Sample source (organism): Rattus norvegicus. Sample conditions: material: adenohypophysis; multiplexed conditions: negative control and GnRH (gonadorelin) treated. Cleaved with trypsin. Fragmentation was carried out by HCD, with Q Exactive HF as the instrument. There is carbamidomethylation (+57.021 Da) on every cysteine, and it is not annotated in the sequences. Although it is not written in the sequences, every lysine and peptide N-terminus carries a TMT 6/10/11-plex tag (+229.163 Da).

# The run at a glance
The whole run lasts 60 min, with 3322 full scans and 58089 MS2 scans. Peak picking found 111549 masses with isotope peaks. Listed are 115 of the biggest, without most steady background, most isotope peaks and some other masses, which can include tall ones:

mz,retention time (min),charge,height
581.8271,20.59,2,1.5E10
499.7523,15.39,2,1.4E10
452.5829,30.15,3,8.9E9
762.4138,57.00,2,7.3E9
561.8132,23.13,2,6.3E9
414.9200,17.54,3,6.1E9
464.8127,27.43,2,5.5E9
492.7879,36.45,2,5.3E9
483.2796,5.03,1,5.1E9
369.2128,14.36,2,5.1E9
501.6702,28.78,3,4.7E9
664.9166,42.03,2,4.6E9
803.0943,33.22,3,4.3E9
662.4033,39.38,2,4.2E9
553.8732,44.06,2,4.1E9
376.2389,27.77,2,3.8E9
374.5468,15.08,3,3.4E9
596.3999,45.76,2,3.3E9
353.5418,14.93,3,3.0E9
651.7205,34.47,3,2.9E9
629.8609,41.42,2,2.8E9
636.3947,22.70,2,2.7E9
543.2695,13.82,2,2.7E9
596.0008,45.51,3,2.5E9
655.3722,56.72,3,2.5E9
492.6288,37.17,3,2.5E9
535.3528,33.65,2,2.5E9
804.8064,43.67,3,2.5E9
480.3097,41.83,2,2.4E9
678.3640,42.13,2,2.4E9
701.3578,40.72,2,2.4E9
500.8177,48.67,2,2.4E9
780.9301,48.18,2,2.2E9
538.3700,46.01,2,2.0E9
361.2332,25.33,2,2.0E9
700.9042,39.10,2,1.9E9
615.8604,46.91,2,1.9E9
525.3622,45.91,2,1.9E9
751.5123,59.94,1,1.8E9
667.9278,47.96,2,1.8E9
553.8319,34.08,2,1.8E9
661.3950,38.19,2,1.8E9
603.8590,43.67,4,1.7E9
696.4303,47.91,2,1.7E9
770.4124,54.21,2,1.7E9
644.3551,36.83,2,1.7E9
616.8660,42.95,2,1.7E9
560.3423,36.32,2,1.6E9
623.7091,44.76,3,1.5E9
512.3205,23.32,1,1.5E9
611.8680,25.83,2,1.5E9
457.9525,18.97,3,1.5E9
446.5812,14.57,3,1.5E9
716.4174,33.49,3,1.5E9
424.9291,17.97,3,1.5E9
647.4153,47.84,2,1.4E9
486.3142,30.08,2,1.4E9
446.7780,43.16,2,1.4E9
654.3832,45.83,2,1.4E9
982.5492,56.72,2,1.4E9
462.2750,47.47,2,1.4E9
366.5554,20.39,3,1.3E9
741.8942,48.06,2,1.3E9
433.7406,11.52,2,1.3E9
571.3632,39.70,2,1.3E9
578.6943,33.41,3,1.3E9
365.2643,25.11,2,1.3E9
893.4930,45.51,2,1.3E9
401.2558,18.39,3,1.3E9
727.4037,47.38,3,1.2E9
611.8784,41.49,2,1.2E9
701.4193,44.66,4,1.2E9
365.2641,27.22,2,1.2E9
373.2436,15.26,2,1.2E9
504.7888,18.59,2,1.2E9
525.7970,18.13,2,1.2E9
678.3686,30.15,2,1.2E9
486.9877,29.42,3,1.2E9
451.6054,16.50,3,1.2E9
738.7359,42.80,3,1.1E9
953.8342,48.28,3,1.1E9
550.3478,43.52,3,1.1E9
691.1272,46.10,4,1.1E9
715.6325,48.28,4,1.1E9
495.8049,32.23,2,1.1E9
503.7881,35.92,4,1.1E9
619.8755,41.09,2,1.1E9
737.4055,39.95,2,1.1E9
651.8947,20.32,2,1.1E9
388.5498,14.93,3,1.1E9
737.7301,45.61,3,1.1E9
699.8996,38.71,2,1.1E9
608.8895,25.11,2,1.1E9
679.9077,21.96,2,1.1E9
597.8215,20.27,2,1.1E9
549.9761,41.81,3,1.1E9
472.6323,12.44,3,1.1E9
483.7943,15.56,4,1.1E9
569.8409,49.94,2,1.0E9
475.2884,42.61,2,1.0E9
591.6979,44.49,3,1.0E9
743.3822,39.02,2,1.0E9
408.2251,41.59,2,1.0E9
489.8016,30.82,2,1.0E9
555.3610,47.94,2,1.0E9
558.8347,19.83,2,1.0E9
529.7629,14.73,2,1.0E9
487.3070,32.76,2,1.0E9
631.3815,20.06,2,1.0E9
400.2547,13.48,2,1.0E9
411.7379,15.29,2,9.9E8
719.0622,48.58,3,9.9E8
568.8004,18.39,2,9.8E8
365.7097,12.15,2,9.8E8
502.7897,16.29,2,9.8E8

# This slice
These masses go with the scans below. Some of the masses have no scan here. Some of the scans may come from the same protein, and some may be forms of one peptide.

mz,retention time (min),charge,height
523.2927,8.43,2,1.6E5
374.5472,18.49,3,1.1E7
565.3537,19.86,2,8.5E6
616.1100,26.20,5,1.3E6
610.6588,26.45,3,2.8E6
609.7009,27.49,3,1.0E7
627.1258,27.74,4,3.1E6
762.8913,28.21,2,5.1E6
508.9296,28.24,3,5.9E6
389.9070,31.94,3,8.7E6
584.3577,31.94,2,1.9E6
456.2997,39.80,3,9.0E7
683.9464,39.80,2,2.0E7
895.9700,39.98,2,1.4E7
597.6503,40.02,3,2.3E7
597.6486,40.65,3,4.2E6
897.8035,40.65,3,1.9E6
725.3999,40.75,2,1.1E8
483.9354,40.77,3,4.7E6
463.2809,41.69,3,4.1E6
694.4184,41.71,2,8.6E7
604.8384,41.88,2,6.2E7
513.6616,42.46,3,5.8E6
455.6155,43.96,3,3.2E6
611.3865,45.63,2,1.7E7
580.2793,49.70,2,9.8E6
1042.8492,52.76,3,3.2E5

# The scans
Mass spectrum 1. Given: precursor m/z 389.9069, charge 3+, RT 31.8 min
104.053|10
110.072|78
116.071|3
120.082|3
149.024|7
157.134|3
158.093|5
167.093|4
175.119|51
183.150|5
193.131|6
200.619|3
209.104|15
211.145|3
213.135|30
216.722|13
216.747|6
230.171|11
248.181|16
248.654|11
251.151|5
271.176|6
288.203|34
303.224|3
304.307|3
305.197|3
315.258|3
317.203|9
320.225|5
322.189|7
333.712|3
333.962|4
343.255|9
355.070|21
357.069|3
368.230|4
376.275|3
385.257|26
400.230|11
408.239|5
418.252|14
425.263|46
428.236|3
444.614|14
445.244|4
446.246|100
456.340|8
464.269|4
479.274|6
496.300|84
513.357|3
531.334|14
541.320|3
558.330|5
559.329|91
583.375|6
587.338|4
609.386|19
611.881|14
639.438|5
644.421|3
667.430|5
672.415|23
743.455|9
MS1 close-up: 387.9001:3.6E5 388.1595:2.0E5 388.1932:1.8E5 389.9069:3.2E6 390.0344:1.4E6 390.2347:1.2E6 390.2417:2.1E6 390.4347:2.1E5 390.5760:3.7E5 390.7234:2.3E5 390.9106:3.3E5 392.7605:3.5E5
Peak assignments: 175.12 y1, 288.20 y2, 425.26 y3, 213.14 y3^2, 496.30 y4, 248.65 y4^2, 609.39 y5, 305.20 y5^2, 317.20 b1, 446.25 b2, 559.33 b3, 672.42 b4, 743.46 b5, 158.09 y1-NH3, 271.18 y2-NH3, 408.24 y3-NH3, 479.27 y4-NH3, 428.24 b2-H2O, 541.32 b3-H2O, 418.25 a2, 531.33 a3, 644.42 a4, 209.10 internal AH, 251.15 internal HL, 322.19 internal LAH, 110.07 imm(H), 230.17 cleaved tag
Interpretation: SELLAHLR [high]

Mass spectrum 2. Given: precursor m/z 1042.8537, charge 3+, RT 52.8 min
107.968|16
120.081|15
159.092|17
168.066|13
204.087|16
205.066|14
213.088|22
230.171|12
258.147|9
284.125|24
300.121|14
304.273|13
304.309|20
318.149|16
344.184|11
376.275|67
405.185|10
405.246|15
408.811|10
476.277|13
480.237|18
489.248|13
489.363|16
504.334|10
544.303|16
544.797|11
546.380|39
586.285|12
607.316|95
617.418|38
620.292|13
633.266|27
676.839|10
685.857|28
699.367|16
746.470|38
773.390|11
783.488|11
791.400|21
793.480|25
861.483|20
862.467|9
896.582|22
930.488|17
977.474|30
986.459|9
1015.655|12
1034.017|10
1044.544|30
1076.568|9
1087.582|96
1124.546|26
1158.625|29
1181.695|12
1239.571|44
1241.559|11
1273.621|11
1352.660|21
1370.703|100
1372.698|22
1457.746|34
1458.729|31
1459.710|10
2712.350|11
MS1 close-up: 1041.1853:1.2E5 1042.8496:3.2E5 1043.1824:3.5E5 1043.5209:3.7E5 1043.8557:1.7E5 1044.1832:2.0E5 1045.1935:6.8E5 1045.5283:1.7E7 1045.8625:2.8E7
Peak assignments: 376.28 y1, 489.36 y2, 546.38 y3, 617.42 y4, 746.47 y5, 861.48 y6, 1087.58 y8, 544.30 y8^2, 1158.63 y9, 1370.70 y11, 685.86 y11^2, 1457.75 y12, 476.28 b2, 607.32 b3, 791.40 b5, 977.47 b6, 1124.55 b7, 1239.57 b8, 1352.66 b9, 676.84 y11-H2O^2, 773.39 b5-H2O, 205.07 internal M(+15.99)G, 213.09 internal PD, 258.15 internal GLS, 284.13 internal PDA, 300.12 internal SPD, 318.15 internal LM(+15.99)G, 633.27 internal PSWFD, 120.08 imm(F), 159.09 imm(W), 230.17 cleaved tag
Interpretation: M(+15.99)VMPSWFDLM(+15.99)GLSPDAPEDEAGIK [high]

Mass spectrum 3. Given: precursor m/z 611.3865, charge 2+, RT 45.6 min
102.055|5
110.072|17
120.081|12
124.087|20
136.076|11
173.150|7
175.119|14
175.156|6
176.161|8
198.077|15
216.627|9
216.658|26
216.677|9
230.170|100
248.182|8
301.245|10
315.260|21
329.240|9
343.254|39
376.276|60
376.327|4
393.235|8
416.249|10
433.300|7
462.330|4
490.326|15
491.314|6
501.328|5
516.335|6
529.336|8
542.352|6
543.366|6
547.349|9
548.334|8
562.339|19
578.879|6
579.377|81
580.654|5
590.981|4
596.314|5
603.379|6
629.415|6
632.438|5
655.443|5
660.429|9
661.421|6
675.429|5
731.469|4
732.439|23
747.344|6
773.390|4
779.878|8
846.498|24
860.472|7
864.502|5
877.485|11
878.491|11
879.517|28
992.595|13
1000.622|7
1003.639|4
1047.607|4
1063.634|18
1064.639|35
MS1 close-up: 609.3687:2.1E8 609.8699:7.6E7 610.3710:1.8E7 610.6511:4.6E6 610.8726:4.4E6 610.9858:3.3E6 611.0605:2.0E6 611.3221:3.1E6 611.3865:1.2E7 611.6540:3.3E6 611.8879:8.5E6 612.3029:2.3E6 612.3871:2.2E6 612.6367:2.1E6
Peak assignments: 376.28 y1, 562.34 y3, 675.43 y4, 732.44 y5, 879.52 y6, 343.25 b1, 490.33 b2, 547.35 b3, 660.43 b4, 731.47 b5, 846.50 b6, 529.34 b3-H2O, 315.26 a1, 462.33 a2, 632.44 a4, 120.08 imm(F), 230.17 cleaved tag
Interpretation: LFGIADK [high]

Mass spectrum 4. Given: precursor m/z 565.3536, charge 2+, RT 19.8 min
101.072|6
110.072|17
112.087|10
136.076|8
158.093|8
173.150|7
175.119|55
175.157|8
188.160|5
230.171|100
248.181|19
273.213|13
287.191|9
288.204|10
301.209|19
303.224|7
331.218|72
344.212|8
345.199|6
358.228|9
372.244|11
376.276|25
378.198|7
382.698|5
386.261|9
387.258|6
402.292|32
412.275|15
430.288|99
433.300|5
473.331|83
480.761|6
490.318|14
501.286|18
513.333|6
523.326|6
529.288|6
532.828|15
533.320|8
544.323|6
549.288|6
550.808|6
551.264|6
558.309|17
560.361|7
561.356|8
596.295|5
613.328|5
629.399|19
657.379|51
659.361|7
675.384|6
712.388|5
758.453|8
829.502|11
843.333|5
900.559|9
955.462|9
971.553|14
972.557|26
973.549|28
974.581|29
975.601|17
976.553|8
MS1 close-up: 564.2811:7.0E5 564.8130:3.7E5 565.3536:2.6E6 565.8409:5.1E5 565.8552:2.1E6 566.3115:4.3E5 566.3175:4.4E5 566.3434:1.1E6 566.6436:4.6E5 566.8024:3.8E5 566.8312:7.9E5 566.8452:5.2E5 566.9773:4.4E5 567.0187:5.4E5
Peak assignments: 376.28 y1, 473.33 y2, 758.45 y5, 829.50 y6, 301.21 b1, 372.24 b2, 501.29 b3, 558.31 b4, 657.38 b5, 273.21 a1, 230.17 cleaved tag
Interpretation: AAEGVPK [high]

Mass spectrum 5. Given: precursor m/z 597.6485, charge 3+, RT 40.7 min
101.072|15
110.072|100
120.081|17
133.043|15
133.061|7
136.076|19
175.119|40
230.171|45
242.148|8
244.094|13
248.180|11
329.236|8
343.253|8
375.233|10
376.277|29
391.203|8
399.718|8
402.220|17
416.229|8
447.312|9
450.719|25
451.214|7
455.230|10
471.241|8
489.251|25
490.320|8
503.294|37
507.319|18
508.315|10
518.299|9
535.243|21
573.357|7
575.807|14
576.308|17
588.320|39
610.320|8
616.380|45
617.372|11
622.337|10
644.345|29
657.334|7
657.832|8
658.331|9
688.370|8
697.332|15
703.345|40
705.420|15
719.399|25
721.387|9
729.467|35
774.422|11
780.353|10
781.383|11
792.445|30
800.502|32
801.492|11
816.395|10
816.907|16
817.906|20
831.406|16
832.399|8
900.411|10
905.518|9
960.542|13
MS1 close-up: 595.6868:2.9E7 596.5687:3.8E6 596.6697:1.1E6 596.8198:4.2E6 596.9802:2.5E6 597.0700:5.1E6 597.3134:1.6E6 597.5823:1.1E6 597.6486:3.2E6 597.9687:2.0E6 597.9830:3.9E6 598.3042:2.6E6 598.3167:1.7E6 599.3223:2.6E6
Peak assignments: 175.12 y1, 375.23 y3, 503.29 y4, 616.38 y5, 729.47 y6, 800.50 y7, 960.54 y8, 402.22 b2, 489.25 b3, 588.32 b4, 703.35 b5, 831.41 b6, 471.24 b3-H2O, 101.07 imm(Q), 133.04 imm(C(cam)), 230.17 cleaved tag
Interpretation: GDSVDQCALIQSIR [high]

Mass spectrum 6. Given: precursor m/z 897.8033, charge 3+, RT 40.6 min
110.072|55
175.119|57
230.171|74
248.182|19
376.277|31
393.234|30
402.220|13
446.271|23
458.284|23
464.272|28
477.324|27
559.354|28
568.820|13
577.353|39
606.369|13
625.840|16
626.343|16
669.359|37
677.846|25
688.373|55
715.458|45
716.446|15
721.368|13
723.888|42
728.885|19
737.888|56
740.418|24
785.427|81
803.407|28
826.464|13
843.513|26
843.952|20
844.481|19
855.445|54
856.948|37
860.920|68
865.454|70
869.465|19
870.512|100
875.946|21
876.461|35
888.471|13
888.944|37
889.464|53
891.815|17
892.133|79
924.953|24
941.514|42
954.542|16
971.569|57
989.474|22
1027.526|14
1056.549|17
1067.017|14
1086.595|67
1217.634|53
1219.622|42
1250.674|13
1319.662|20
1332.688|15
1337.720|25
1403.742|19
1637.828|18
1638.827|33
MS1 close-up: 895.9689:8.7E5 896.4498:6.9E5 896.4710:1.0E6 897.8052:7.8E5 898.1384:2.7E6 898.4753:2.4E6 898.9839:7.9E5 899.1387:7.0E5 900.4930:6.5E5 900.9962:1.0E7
Peak assignments: 175.12 y1, 446.27 y4, 559.35 y5, 715.46 y7, 843.51 y8, 971.57 y9, 1086.60 y10, 1217.63 y11, 677.85 y12^2, 721.37 y13^2, 568.82 b7^2, 1250.67 b8, 625.84 b8^2, 1337.72 b9, 669.36 b9^2, 737.89 b10^2, 803.41 b11^2, 860.92 b12^2, 924.95 b13^2, 1067.02 b16^2, 954.54 y9-NH3, 728.89 b10-H2O^2, 892.13 precursor-NH3^3, 110.07 imm(H), 230.17 cleaved tag, 626.34 b8^2 iso1
Interpretation: TRPEFYLNSHMDQQGVISAIR [high]
Probable co-eluting peptide: YALYDATYETK, charge 2, m/z 898.48; its peaks: 376.28 y1, 464.27 b2, 477.32 y2, 577.35 b3, 606.37 y3, 740.42 b4, 855.45 b5, 941.51 y6, 1027.53 b7, 1056.55 y7, 1332.69 y9

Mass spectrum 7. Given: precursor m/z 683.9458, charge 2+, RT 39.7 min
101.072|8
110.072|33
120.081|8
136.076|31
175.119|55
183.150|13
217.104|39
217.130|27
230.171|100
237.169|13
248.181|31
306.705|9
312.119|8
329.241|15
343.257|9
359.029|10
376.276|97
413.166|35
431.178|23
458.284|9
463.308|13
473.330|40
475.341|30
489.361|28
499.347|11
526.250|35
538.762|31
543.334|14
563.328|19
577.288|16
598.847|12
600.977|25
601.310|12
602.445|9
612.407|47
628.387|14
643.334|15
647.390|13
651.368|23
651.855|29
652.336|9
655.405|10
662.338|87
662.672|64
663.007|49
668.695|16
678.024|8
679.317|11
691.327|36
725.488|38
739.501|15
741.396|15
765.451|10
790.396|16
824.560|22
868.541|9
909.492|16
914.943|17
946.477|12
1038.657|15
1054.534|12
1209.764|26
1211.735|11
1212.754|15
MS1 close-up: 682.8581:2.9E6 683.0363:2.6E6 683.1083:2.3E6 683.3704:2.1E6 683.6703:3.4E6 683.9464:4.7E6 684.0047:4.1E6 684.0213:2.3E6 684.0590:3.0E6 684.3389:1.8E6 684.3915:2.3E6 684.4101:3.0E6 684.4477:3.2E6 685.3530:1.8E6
Peak assignments: 376.28 y1, 489.36 y2, 602.45 y3, 739.50 y4, 868.54 y5, 1038.66 y7, 329.24 b1, 499.35 b3, 628.39 b4, 765.45 b5, 110.07 imm(H), 230.17 cleaved tag
Interpretation: VGIEHLLK [high]
Probable co-eluting peptide: MSENVPLPETHQFGEGVSSPK, charge 4, m/z 682.86; its peaks: 473.33 y2, 577.29 b3, 647.39 y4, 691.33 b4, 790.40 b5

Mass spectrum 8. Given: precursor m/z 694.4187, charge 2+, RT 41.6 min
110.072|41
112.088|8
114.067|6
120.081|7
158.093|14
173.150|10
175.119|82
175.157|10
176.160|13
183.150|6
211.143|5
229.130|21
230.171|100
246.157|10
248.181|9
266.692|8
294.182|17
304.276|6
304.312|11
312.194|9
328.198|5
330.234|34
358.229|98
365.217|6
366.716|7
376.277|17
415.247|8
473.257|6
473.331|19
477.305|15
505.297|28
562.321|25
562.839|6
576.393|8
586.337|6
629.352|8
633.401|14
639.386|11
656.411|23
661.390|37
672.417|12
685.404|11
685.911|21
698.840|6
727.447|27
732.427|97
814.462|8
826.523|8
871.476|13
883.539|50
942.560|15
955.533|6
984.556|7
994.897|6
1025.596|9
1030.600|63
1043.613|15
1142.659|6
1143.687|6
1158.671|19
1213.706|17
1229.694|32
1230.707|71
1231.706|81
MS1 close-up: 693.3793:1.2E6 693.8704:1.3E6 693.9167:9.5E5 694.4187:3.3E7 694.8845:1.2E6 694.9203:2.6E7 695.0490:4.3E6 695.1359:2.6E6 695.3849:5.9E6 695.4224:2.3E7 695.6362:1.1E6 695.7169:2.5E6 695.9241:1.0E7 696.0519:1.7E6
Peak assignments: 175.12 y1, 246.16 y2, 656.41 y6, 727.45 y7, 826.52 y8, 883.54 y9, 1030.60 y10, 358.23 b1, 505.30 b2, 562.32 b3, 661.39 b4, 732.43 b5, 942.56 b7, 1043.61 b8, 1213.71 b10, 158.09 y1-NH3, 229.13 y2-NH3, 328.20 y3-NH3, 639.39 y6-NH3, 1025.60 b8-H2O, 330.23 a1, 477.31 a2, 685.91 precursor-NH3^2, 183.15 internal PL-CO, 211.14 internal PL, 294.18 internal PLT-H2O, 312.19 internal PLT, 112.09 imm(R-NH3), 120.08 imm(F), 230.17 cleaved tag
Interpretation: QFGVAPLTVAR [high]

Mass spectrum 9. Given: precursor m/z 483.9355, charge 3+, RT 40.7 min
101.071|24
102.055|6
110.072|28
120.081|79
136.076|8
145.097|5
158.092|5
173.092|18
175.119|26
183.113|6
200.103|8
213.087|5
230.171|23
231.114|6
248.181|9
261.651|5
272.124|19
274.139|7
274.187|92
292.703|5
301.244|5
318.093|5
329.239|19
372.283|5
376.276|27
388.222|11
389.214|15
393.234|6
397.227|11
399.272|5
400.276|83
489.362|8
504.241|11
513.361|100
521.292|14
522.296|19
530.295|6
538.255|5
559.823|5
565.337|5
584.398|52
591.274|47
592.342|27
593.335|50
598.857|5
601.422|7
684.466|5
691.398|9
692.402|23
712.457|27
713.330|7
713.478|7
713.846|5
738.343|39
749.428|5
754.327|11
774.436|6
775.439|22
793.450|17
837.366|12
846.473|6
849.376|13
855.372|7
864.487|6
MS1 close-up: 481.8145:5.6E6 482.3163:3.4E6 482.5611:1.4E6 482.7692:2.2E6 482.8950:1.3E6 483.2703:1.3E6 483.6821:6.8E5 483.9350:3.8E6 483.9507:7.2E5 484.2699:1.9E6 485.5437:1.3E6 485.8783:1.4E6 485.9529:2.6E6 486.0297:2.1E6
Peak assignments: 175.12 y1, 274.19 y2, 389.21 y3, 504.24 y4, 591.27 y5, 738.34 y6, 329.24 b1, 400.28 b2, 513.36 b3, 584.40 b4, 712.46 b5, 158.09 y1-NH3, 849.38 y7-NH3, 301.24 a1, 372.28 a2, 684.47 a5, 200.10 internal AQ, 318.09 internal SDD, 101.07 imm(Q), 120.08 imm(F), 230.17 cleaved tag
Interpretation: VAIAQFSDDVR [high]

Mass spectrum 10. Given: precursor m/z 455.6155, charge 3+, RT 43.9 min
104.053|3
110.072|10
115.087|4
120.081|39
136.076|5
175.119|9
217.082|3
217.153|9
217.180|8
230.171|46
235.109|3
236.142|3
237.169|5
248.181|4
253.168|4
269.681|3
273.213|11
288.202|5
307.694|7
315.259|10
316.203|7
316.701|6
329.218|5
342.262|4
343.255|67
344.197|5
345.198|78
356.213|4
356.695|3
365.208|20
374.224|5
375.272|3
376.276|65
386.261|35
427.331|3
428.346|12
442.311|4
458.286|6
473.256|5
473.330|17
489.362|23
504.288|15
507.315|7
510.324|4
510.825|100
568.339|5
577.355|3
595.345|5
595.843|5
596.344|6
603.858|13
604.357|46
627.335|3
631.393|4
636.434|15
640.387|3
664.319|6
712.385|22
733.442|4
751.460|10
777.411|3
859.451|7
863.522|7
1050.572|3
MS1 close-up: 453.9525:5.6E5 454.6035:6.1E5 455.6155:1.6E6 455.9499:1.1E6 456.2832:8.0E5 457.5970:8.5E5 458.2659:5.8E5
Peak assignments: 376.28 y1, 489.36 y2, 636.43 y3, 751.46 y4, 510.83 y6^2, 345.20 b1, 458.29 b2, 307.69 b3^2, 365.21 b4^2, 733.44 y4-H2O, 712.39 b4-NH3, 356.70 b4-NH3^2, 859.45 b5-NH3, 120.08 imm(F), 230.17 cleaved tag
Interpretation: DLRDFLK [high]

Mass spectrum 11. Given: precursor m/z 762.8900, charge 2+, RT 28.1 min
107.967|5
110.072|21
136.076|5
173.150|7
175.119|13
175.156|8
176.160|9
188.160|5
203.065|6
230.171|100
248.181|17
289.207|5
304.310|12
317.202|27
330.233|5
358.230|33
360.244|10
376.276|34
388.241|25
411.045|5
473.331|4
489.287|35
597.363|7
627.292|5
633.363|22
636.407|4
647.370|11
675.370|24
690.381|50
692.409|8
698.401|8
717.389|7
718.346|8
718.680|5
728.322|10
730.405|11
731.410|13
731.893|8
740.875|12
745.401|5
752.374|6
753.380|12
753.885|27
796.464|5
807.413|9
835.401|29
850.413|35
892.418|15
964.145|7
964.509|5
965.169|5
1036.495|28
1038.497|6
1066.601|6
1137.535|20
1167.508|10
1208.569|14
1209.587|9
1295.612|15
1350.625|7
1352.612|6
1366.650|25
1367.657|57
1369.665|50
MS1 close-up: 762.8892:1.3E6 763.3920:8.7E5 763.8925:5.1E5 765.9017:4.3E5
Peak assignments: 376.28 y1, 633.36 y3, 690.38 y4, 850.41 y5, 1036.50 y6, 1137.54 y7, 1208.57 y8, 317.20 b1, 388.24 b2, 489.29 b3, 675.37 b4, 835.40 b5, 892.42 b6, 289.21 a1, 360.24 a2, 647.37 a4, 753.89 precursor-H2O^2, 230.17 cleaved tag
Interpretation: SATWCGPCK [high]

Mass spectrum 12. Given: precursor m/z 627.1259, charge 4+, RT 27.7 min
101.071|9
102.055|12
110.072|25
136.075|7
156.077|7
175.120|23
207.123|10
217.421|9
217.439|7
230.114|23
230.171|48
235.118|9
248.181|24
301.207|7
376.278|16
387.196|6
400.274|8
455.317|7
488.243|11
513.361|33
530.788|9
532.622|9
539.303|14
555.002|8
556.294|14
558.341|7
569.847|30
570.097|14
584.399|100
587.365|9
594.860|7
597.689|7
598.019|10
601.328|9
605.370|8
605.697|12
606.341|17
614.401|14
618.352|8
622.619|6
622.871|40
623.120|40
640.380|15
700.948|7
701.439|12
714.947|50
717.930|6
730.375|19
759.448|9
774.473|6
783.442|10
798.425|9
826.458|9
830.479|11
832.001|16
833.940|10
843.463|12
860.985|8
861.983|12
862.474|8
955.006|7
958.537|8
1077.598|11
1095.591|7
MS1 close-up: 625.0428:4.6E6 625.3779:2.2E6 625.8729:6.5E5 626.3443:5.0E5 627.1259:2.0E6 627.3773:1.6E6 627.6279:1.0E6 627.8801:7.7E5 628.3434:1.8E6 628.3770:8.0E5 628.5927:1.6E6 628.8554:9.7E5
Peak assignments: 230.11 y2, 587.37 y3, 1077.60 y7, 539.30 y7^2, 717.93 y8^2, 774.47 y9^2, 301.21 b1, 400.27 b2, 513.36 b3, 614.40 b4, 701.44 b5, 830.48 b6, 958.54 b7, 714.95 b9^2, 832.00 b11^2, 555.00 b11^3, 597.69 b12^3, 640.38 b13^3, 759.45 b14^3, 826.46 y5-NH3, 530.79 y7-NH3^2, 622.62 precursor-H2O^4, 622.87 precursor-NH3^4, 101.07 imm(Q), 102.06 imm(E), 110.07 imm(H), 230.17 cleaved tag, 598.02 b12^3 iso1, 623.12 precursor-NH3^4 iso1
Interpretation: AVLTSEQLKPHQQKPN [high]

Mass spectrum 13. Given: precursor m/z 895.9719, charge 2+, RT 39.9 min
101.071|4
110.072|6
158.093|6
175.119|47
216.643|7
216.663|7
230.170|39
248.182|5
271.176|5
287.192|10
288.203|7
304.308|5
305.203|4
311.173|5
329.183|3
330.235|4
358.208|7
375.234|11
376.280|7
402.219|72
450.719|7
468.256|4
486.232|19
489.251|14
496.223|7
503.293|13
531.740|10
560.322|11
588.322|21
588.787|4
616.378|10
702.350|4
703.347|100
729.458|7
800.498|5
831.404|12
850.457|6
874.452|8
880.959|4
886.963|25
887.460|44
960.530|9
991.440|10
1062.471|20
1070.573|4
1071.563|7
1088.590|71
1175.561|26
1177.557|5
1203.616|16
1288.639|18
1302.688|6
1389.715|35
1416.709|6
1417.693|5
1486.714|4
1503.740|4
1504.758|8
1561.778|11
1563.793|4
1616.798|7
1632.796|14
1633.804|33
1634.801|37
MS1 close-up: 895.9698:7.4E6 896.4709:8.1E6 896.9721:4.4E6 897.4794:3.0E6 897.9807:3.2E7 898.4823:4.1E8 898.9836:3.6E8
Same neutral mass as scan 5, at another charge. Recurring here: scan 5's b6, y1, y3, y4, y5, y6, y7 and y8.
Peak assignments: 175.12 y1, 288.20 y2, 375.23 y3, 503.29 y4, 616.38 y5, 729.46 y6, 800.50 y7, 960.53 y8, 1088.59 y9, 1203.62 y10, 1302.69 y11, 1389.72 y12, 1504.76 y13, 287.19 b1, 402.22 b2, 489.25 b3, 588.32 b4, 703.35 b5, 831.40 b6, 991.44 b7, 1062.47 b8, 1175.56 b9, 1288.64 b10, 1416.71 b11, 1503.74 b12, 158.09 y1-NH3, 271.18 y2-NH3, 358.21 y3-NH3, 1070.57 y9-H2O, 1071.56 y9-NH3, 1486.71 b12-NH3, 560.32 a4, 886.96 precursor-H2O^2, 887.46 precursor-NH3^2, 311.17 internal IQS-H2O, 329.18 internal IQS, 101.07 imm(Q), 230.17 cleaved tag
Interpretation: GDSVDQCALIQSIR [high]

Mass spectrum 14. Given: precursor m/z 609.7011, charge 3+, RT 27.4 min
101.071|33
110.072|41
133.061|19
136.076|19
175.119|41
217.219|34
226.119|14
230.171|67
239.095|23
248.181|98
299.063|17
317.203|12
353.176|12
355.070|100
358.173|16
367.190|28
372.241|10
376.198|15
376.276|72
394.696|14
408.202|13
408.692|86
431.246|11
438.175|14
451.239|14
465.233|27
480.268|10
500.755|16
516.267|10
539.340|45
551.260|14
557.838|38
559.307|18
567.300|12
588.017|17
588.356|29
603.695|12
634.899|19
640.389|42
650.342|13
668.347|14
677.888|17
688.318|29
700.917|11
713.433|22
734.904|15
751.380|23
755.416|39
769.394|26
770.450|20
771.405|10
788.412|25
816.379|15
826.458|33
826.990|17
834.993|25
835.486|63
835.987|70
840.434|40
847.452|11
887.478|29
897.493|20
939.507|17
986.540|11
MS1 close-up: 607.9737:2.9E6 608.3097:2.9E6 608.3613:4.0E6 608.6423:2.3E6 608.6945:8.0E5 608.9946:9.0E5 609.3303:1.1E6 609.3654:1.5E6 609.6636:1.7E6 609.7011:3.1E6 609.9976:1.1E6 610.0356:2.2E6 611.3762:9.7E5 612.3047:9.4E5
Peak assignments: 175.12 y1, 713.43 y6, 634.90 y9^2, 317.20 b1, 431.25 b2, 559.31 b3, 557.84 b6^2, 770.45 b10^2, 826.99 b11^2, 603.70 precursor-H2O^3, 101.07 imm(Q), 230.17 cleaved tag
Interpretation: SNQPTKPSLQLR [low]

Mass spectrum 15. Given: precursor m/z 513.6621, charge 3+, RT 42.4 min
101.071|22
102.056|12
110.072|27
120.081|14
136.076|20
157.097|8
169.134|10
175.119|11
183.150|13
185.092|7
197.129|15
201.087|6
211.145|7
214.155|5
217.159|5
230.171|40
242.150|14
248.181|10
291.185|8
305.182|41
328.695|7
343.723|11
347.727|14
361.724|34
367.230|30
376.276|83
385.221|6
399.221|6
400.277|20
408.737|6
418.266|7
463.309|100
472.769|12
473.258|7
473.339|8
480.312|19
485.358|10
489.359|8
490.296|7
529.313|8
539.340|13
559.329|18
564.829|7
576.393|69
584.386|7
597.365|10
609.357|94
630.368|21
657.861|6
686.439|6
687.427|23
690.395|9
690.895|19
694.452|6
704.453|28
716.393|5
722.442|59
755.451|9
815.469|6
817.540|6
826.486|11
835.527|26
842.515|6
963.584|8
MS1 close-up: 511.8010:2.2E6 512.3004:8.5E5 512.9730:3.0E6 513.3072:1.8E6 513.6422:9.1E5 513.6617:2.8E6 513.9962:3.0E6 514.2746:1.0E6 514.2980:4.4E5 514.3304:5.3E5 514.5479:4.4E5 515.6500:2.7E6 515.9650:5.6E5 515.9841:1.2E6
Peak assignments: 376.28 y1, 463.31 y2, 576.39 y3, 704.45 y4, 817.54 y5, 367.23 b1, 480.31 b2, 609.36 b3, 305.18 b3^2, 722.44 b4, 361.72 b4^2, 835.53 b5, 418.27 b5^2, 963.58 b6, 686.44 y4-H2O, 687.43 y4-NH3, 343.72 y4-H2O^2, 214.16 internal LQ-CO, 242.15 internal LQ, 101.07 imm(Q), 102.06 imm(E), 110.07 imm(H), 230.17 cleaved tag
Interpretation: HLEILQLSK [high]

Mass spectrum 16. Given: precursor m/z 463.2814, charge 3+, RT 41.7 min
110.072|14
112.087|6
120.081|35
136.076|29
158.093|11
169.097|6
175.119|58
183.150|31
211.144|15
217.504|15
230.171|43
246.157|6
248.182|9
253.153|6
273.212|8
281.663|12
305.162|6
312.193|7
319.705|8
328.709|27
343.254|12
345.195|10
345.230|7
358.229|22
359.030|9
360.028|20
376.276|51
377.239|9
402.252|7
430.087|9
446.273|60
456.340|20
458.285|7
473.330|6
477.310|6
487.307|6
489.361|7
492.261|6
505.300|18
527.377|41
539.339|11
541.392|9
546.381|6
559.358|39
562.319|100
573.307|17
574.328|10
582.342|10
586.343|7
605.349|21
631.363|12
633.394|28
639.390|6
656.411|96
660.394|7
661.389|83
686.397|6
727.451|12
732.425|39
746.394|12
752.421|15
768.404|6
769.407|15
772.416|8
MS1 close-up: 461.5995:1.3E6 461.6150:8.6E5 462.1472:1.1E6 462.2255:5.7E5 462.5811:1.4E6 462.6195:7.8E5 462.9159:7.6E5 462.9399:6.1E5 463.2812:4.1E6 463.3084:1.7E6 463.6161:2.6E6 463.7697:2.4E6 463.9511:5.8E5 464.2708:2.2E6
The same neutral mass as scan 8, in a different charge state and at about the same time. Recurring here: that scan's b2, b3, b4, b5, y1, y2, y6 and y7.
Peak assignments: 175.12 y1, 246.16 y2, 446.27 y4, 559.36 y5, 656.41 y6, 328.71 y6^2, 727.45 y7, 358.23 b1, 505.30 b2, 562.32 b3, 661.39 b4, 732.43 b5, 158.09 y1-NH3, 639.39 y6-NH3, 319.71 y6-H2O^2, 633.39 a4, 169.10 internal AP, 183.15 internal PL-CO, 211.14 internal PL, 312.19 internal PLT, 112.09 imm(R-NH3), 120.08 imm(F), 230.17 cleaved tag
Interpretation: QFGVAPLTVAR [high]

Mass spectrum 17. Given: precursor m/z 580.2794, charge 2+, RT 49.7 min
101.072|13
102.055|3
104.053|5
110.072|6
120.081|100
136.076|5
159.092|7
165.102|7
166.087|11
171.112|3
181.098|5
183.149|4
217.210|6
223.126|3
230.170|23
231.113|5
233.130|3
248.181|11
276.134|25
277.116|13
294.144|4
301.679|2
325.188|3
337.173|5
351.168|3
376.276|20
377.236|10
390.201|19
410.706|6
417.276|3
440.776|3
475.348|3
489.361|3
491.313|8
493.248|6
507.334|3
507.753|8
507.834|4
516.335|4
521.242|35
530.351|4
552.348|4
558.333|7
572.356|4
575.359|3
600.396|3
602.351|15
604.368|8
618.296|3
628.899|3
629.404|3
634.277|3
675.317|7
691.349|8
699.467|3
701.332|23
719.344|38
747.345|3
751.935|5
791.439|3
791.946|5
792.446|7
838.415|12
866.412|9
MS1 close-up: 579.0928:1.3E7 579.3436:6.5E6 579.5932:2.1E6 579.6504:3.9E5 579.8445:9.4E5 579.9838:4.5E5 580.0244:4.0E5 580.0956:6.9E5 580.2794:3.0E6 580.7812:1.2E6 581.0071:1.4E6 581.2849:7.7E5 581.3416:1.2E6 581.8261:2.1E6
Peak assignments: 166.09 y1, 294.14 y2, 390.20 b1, 521.24 b2, 618.30 b3, 719.34 b4, 866.41 b5, 276.13 y2-H2O, 277.12 y2-NH3, 701.33 b4-H2O, 493.25 a2, 691.35 a4, 838.42 a5, 101.07 imm(Q), 104.05 imm(M), 120.08 imm(F), 230.17 cleaved tag
Interpretation: CMPTFQF [high]

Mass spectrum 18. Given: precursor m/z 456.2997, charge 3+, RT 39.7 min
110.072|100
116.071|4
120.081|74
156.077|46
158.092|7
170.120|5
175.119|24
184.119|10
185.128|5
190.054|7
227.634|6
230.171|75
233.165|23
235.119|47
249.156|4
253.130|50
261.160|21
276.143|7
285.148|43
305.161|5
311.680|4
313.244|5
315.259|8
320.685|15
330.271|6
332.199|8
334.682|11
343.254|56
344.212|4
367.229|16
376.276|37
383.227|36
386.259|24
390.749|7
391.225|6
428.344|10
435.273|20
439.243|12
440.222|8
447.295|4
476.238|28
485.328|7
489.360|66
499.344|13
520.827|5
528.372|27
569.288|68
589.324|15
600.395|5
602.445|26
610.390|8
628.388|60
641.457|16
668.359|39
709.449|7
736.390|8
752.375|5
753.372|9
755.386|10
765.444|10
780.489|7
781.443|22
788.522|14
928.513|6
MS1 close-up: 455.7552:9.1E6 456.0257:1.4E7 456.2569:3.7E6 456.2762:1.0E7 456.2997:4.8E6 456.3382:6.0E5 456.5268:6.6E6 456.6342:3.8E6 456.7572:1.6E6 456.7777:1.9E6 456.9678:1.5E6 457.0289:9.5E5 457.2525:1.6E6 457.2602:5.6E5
Same neutral mass as scan 7, in a different charge state and at about the same time. Recurring here: that scan's b3, b4, b5, y1, y2 and y3.
Peak assignments: 376.28 y1, 489.36 y2, 602.45 y3, 386.26 b2, 499.34 b3, 628.39 b4, 765.44 b5, 383.23 b5^2, 600.40 a4, 110.07 imm(H), 230.17 cleaved tag
Interpretation: VGIEHLLK [high]

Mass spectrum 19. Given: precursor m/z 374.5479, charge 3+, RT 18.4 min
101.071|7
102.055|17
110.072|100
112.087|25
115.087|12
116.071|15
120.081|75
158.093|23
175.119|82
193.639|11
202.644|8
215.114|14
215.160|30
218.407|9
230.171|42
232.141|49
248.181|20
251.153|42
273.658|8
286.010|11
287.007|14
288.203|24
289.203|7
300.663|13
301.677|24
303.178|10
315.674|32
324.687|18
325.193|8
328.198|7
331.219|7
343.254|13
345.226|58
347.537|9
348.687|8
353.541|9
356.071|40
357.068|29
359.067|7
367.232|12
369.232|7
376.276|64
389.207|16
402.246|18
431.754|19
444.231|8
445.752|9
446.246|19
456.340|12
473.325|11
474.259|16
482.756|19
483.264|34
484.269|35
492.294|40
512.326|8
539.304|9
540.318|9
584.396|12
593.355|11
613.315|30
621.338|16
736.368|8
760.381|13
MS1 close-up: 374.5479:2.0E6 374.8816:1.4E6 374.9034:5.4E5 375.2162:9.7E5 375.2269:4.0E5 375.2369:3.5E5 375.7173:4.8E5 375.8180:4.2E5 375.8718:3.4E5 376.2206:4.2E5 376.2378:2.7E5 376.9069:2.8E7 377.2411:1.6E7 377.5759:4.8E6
Peak assignments: 175.12 y1, 232.14 y2, 345.23 y3, 492.29 y4, 621.34 y5, 736.37 y6, 193.64 b1^2, 251.15 b2^2, 315.67 b3^2, 389.21 b4^2, 445.75 b5^2, 474.26 b6^2, 158.09 y1-NH3, 215.11 y2-NH3, 328.20 y3-NH3, 484.27 b2-NH3, 613.32 b3-NH3, 760.38 b4-NH3, 102.06 imm(E), 112.09 imm(R-NH3), 120.08 imm(F), 230.17 cleaved tag
Interpretation: RDEFLGR [high]

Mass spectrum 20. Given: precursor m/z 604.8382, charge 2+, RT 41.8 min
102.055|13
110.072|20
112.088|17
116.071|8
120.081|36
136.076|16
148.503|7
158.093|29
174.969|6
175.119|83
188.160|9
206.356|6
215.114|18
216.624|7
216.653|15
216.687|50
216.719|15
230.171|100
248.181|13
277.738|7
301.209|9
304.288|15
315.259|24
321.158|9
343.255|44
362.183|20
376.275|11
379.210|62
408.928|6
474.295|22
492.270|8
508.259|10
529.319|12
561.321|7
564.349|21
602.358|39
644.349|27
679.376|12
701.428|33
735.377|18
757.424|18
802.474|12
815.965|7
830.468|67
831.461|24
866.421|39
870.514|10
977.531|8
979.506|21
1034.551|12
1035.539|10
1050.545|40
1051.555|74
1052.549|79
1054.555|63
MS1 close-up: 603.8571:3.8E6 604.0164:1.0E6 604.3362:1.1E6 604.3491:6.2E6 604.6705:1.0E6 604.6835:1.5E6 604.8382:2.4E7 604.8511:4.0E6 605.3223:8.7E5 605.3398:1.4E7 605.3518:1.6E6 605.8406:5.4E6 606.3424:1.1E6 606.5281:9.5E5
Peak assignments: 175.12 y1, 379.21 y3, 508.26 y4, 735.38 y6, 866.42 y7, 343.26 b1, 474.30 b2, 602.36 b3, 701.43 b4, 830.47 b5, 977.53 b6, 1034.55 b7, 158.09 y1-NH3, 215.11 y2-NH3, 362.18 y3-NH3, 315.26 a1, 802.47 a5, 102.06 imm(E), 112.09 imm(R-NH3), 120.08 imm(F), 230.17 cleaved tag
Interpretation: LMQVEFGR [high]

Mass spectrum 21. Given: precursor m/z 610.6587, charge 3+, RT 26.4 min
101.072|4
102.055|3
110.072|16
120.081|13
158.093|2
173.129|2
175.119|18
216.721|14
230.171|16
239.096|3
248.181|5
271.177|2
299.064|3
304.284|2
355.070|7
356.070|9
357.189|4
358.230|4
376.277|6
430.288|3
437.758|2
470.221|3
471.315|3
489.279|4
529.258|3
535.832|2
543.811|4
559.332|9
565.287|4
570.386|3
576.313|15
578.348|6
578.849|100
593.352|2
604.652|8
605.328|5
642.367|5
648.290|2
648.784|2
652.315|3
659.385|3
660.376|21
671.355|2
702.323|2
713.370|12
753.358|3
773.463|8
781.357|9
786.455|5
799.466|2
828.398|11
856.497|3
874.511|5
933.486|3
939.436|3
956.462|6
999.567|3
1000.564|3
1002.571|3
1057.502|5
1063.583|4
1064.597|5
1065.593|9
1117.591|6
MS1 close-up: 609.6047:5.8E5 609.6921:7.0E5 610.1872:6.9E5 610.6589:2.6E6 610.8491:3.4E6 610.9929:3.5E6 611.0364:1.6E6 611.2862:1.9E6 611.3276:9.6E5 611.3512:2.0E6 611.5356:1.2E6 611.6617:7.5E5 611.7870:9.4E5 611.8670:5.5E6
Peak assignments: 175.12 y1, 489.28 y4, 576.31 y5, 713.37 y6, 357.19 y6^2, 828.40 y7, 956.46 y8, 1057.50 y9, 529.26 y9^2, 430.29 b2, 559.33 b3, 660.38 b4, 773.46 b5, 874.51 b6, 1002.57 b7, 1117.59 b8, 671.36 b10^2, 158.09 y1-NH3, 939.44 y8-NH3, 470.22 y8-NH3^2, 642.37 b4-H2O, 856.50 b6-H2O, 604.65 precursor-H2O^3, 101.07 imm(Q), 102.06 imm(E), 110.07 imm(H), 230.17 cleaved tag
Interpretation: SLETLTQDHSNTVR [high]
Probable co-eluting peptide: YGDSEFTVQSTTGHCVHMR, charge 4, m/z 611.04; its peaks: 565.29 b3, 652.32 b4, 702.32 y5, 781.36 b5

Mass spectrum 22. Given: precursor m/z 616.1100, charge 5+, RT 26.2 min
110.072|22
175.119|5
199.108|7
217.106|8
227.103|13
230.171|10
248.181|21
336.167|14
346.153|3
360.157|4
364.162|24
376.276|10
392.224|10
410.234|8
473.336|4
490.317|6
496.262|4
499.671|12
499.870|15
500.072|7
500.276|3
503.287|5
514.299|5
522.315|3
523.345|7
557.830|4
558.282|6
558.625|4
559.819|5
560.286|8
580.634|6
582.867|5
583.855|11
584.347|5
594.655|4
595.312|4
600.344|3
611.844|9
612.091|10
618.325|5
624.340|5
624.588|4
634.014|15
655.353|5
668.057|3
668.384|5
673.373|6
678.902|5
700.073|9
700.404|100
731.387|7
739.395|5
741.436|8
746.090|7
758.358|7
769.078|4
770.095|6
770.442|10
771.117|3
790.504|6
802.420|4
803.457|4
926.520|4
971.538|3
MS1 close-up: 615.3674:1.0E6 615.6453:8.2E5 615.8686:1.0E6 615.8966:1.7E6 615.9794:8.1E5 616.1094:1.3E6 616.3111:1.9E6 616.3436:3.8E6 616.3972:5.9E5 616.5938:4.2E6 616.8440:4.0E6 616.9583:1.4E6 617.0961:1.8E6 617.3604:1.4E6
Peak assignments: nothing assigned
Interpretation: no confident match

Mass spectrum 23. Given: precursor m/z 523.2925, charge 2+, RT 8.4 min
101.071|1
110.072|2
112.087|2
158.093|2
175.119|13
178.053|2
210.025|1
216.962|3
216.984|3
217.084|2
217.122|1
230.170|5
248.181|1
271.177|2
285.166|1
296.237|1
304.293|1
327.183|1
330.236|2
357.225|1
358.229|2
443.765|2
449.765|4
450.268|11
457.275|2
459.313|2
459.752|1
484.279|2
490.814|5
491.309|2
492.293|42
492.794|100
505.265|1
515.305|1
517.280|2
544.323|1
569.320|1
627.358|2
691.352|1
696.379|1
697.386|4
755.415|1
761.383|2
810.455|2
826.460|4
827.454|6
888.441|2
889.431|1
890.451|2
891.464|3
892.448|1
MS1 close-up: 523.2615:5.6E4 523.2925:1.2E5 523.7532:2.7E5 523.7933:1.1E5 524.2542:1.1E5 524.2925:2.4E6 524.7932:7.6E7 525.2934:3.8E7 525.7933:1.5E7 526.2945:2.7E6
Peak assignments: 175.12 y1, 327.18 b4^2, 158.09 y1-NH3, 101.07 imm(Q), 110.07 imm(H), 112.09 imm(R-NH3), 230.17 cleaved tag
Interpretation: ASQHFAR [fairly high]

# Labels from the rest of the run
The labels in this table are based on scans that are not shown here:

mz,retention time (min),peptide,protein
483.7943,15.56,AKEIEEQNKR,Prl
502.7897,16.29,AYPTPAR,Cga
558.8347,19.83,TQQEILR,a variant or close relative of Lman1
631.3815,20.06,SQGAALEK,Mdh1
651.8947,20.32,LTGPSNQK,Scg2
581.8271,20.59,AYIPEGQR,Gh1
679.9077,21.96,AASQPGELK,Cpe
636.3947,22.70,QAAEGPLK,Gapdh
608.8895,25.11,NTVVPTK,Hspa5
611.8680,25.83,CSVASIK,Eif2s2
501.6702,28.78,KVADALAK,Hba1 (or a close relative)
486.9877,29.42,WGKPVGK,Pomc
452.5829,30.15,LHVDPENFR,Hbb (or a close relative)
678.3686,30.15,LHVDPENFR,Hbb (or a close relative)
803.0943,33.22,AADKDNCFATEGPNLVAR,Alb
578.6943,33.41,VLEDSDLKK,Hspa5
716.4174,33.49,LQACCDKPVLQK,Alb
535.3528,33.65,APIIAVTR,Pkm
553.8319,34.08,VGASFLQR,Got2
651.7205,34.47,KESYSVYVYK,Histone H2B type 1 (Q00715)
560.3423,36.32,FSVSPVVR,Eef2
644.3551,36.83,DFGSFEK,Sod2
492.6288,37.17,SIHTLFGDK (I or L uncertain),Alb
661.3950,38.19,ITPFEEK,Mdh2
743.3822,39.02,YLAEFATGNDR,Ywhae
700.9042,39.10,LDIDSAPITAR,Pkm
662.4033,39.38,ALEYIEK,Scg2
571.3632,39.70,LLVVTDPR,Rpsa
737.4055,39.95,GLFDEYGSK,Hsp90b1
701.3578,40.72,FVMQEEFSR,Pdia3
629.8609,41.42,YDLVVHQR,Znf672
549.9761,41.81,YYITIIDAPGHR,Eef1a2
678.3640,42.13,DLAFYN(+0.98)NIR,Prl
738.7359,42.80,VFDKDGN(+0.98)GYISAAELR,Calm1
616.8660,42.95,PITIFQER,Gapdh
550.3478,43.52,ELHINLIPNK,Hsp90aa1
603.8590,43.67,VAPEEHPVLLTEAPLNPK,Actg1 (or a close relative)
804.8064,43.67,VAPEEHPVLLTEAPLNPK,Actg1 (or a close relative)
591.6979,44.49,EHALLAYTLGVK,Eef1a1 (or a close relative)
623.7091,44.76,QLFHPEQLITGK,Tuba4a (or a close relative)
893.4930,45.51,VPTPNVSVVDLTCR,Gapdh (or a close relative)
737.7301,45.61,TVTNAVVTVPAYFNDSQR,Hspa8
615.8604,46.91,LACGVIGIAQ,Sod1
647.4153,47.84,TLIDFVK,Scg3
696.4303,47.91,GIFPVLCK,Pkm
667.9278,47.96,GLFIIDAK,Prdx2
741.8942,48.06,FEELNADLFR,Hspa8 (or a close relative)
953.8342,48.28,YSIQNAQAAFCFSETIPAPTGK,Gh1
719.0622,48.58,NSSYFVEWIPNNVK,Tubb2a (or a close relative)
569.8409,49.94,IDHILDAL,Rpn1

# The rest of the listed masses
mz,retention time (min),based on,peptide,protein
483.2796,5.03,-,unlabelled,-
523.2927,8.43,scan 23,ASQHFAR,Col6a3
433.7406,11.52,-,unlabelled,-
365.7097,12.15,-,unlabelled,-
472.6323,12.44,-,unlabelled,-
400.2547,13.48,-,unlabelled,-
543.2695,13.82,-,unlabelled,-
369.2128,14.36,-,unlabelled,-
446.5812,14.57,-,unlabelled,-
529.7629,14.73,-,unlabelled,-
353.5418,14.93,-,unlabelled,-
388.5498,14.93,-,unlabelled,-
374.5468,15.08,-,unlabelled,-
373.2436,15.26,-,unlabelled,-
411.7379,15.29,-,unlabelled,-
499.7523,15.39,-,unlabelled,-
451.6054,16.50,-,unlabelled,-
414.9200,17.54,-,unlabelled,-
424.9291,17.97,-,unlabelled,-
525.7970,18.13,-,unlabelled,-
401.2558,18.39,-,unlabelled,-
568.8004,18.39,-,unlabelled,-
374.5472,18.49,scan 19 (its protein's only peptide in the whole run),RDEFLGR,Clpb (rests on one peptide)
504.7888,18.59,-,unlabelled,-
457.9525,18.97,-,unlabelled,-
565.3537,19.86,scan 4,AAEGVPK,Col6a3
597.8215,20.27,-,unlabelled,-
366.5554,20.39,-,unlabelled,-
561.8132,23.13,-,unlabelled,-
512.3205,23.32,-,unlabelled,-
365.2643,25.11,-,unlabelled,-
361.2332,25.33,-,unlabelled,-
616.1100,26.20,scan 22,unlabelled,-
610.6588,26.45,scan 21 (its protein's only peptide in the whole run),SLETLTQDHSNTVR,Nalcn (rests on one peptide)
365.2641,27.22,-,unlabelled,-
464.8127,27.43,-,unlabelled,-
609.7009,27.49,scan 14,SNQPTKPSLQLR (uncertain),"Col6a3, if the peptide is right"
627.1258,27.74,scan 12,AVLTSEQLKPHQQKPN,Hars2
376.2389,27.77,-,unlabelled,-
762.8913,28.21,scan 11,SATWCGPCK,Txn
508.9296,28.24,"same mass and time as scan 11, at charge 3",SATWCGPCK,Txn
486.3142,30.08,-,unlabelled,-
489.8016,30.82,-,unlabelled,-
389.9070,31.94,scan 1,SELLAHLR,Col6a3
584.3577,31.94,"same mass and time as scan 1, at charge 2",SELLAHLR,Col6a3
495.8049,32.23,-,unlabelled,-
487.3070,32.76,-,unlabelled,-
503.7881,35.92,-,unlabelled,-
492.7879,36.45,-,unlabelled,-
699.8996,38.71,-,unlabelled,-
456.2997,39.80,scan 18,VGIEHLLK,Col6a3
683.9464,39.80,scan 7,VGIEHLLK,Col6a3
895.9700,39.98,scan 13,GDSVDQCALIQSIR,Col6a3
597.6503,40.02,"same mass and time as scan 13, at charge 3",GDSVDQCALIQSIR,Col6a3
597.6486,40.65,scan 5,GDSVDQCALIQSIR,Col6a3
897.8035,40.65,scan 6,TRPEFYLNSHMDQQGVISAIR,Col6a3
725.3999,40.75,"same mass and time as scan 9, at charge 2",VAIAQFSDDVR,Col6a3
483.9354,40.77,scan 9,VAIAQFSDDVR,Col6a3
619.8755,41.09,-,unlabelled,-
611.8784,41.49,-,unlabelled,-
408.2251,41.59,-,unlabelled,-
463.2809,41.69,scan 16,QFGVAPLTVAR,Col6a3
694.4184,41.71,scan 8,QFGVAPLTVAR,Col6a3
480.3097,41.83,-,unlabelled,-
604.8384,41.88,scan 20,LMQVEFGR,Col6a3
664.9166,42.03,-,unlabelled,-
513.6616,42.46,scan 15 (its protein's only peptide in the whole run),HLEILQLSK,Lrrc4b (rests on one peptide)
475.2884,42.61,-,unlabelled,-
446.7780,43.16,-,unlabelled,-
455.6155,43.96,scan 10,DLRDFLK,Col6a3
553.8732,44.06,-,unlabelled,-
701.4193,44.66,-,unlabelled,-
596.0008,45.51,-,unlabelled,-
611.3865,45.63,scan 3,LFGIADK,Hars2
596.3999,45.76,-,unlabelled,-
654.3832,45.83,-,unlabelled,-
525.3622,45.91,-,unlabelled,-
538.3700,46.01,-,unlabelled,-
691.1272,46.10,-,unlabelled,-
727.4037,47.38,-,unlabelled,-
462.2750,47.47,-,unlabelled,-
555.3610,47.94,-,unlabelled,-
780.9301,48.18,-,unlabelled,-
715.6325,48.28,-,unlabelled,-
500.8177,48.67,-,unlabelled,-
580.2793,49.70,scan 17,CMPTFQF,Txn
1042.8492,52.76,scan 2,M(+15.99)VMPSWFDLM(+15.99)GLSPDAPEDEAGIK,Lypla2
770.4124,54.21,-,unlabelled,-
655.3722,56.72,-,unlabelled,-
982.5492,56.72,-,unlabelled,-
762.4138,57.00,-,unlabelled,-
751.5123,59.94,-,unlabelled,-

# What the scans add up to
- Scans 1, 4, 5, 6, 7, 8, 9, 10, 13, 16, 18, 20 and 23: 10 peptides of Collagen alpha-3(VI) chain (Col6a3, A0A8I6AHL9). These scans cover residues 545-551, 700-707, 875-885, 1074-1094, 1359-1369, 1718-1725, 1988-1995, 2368-2381, 2570-2576 and 2654-2660 of its 3316 residues. Scan 14 may belong here too.
- Scans 3 and 12: 2 peptides of histidine--tRNA ligase (Hars2, F1M9C9). These scans cover residues 40-55 and 313-319 of its 507 residues.
- Scans 11 and 17: 2 peptides of Thioredoxin (Txn, P11232). These scans cover residues 28-36 and 73-79 of its 105 residues.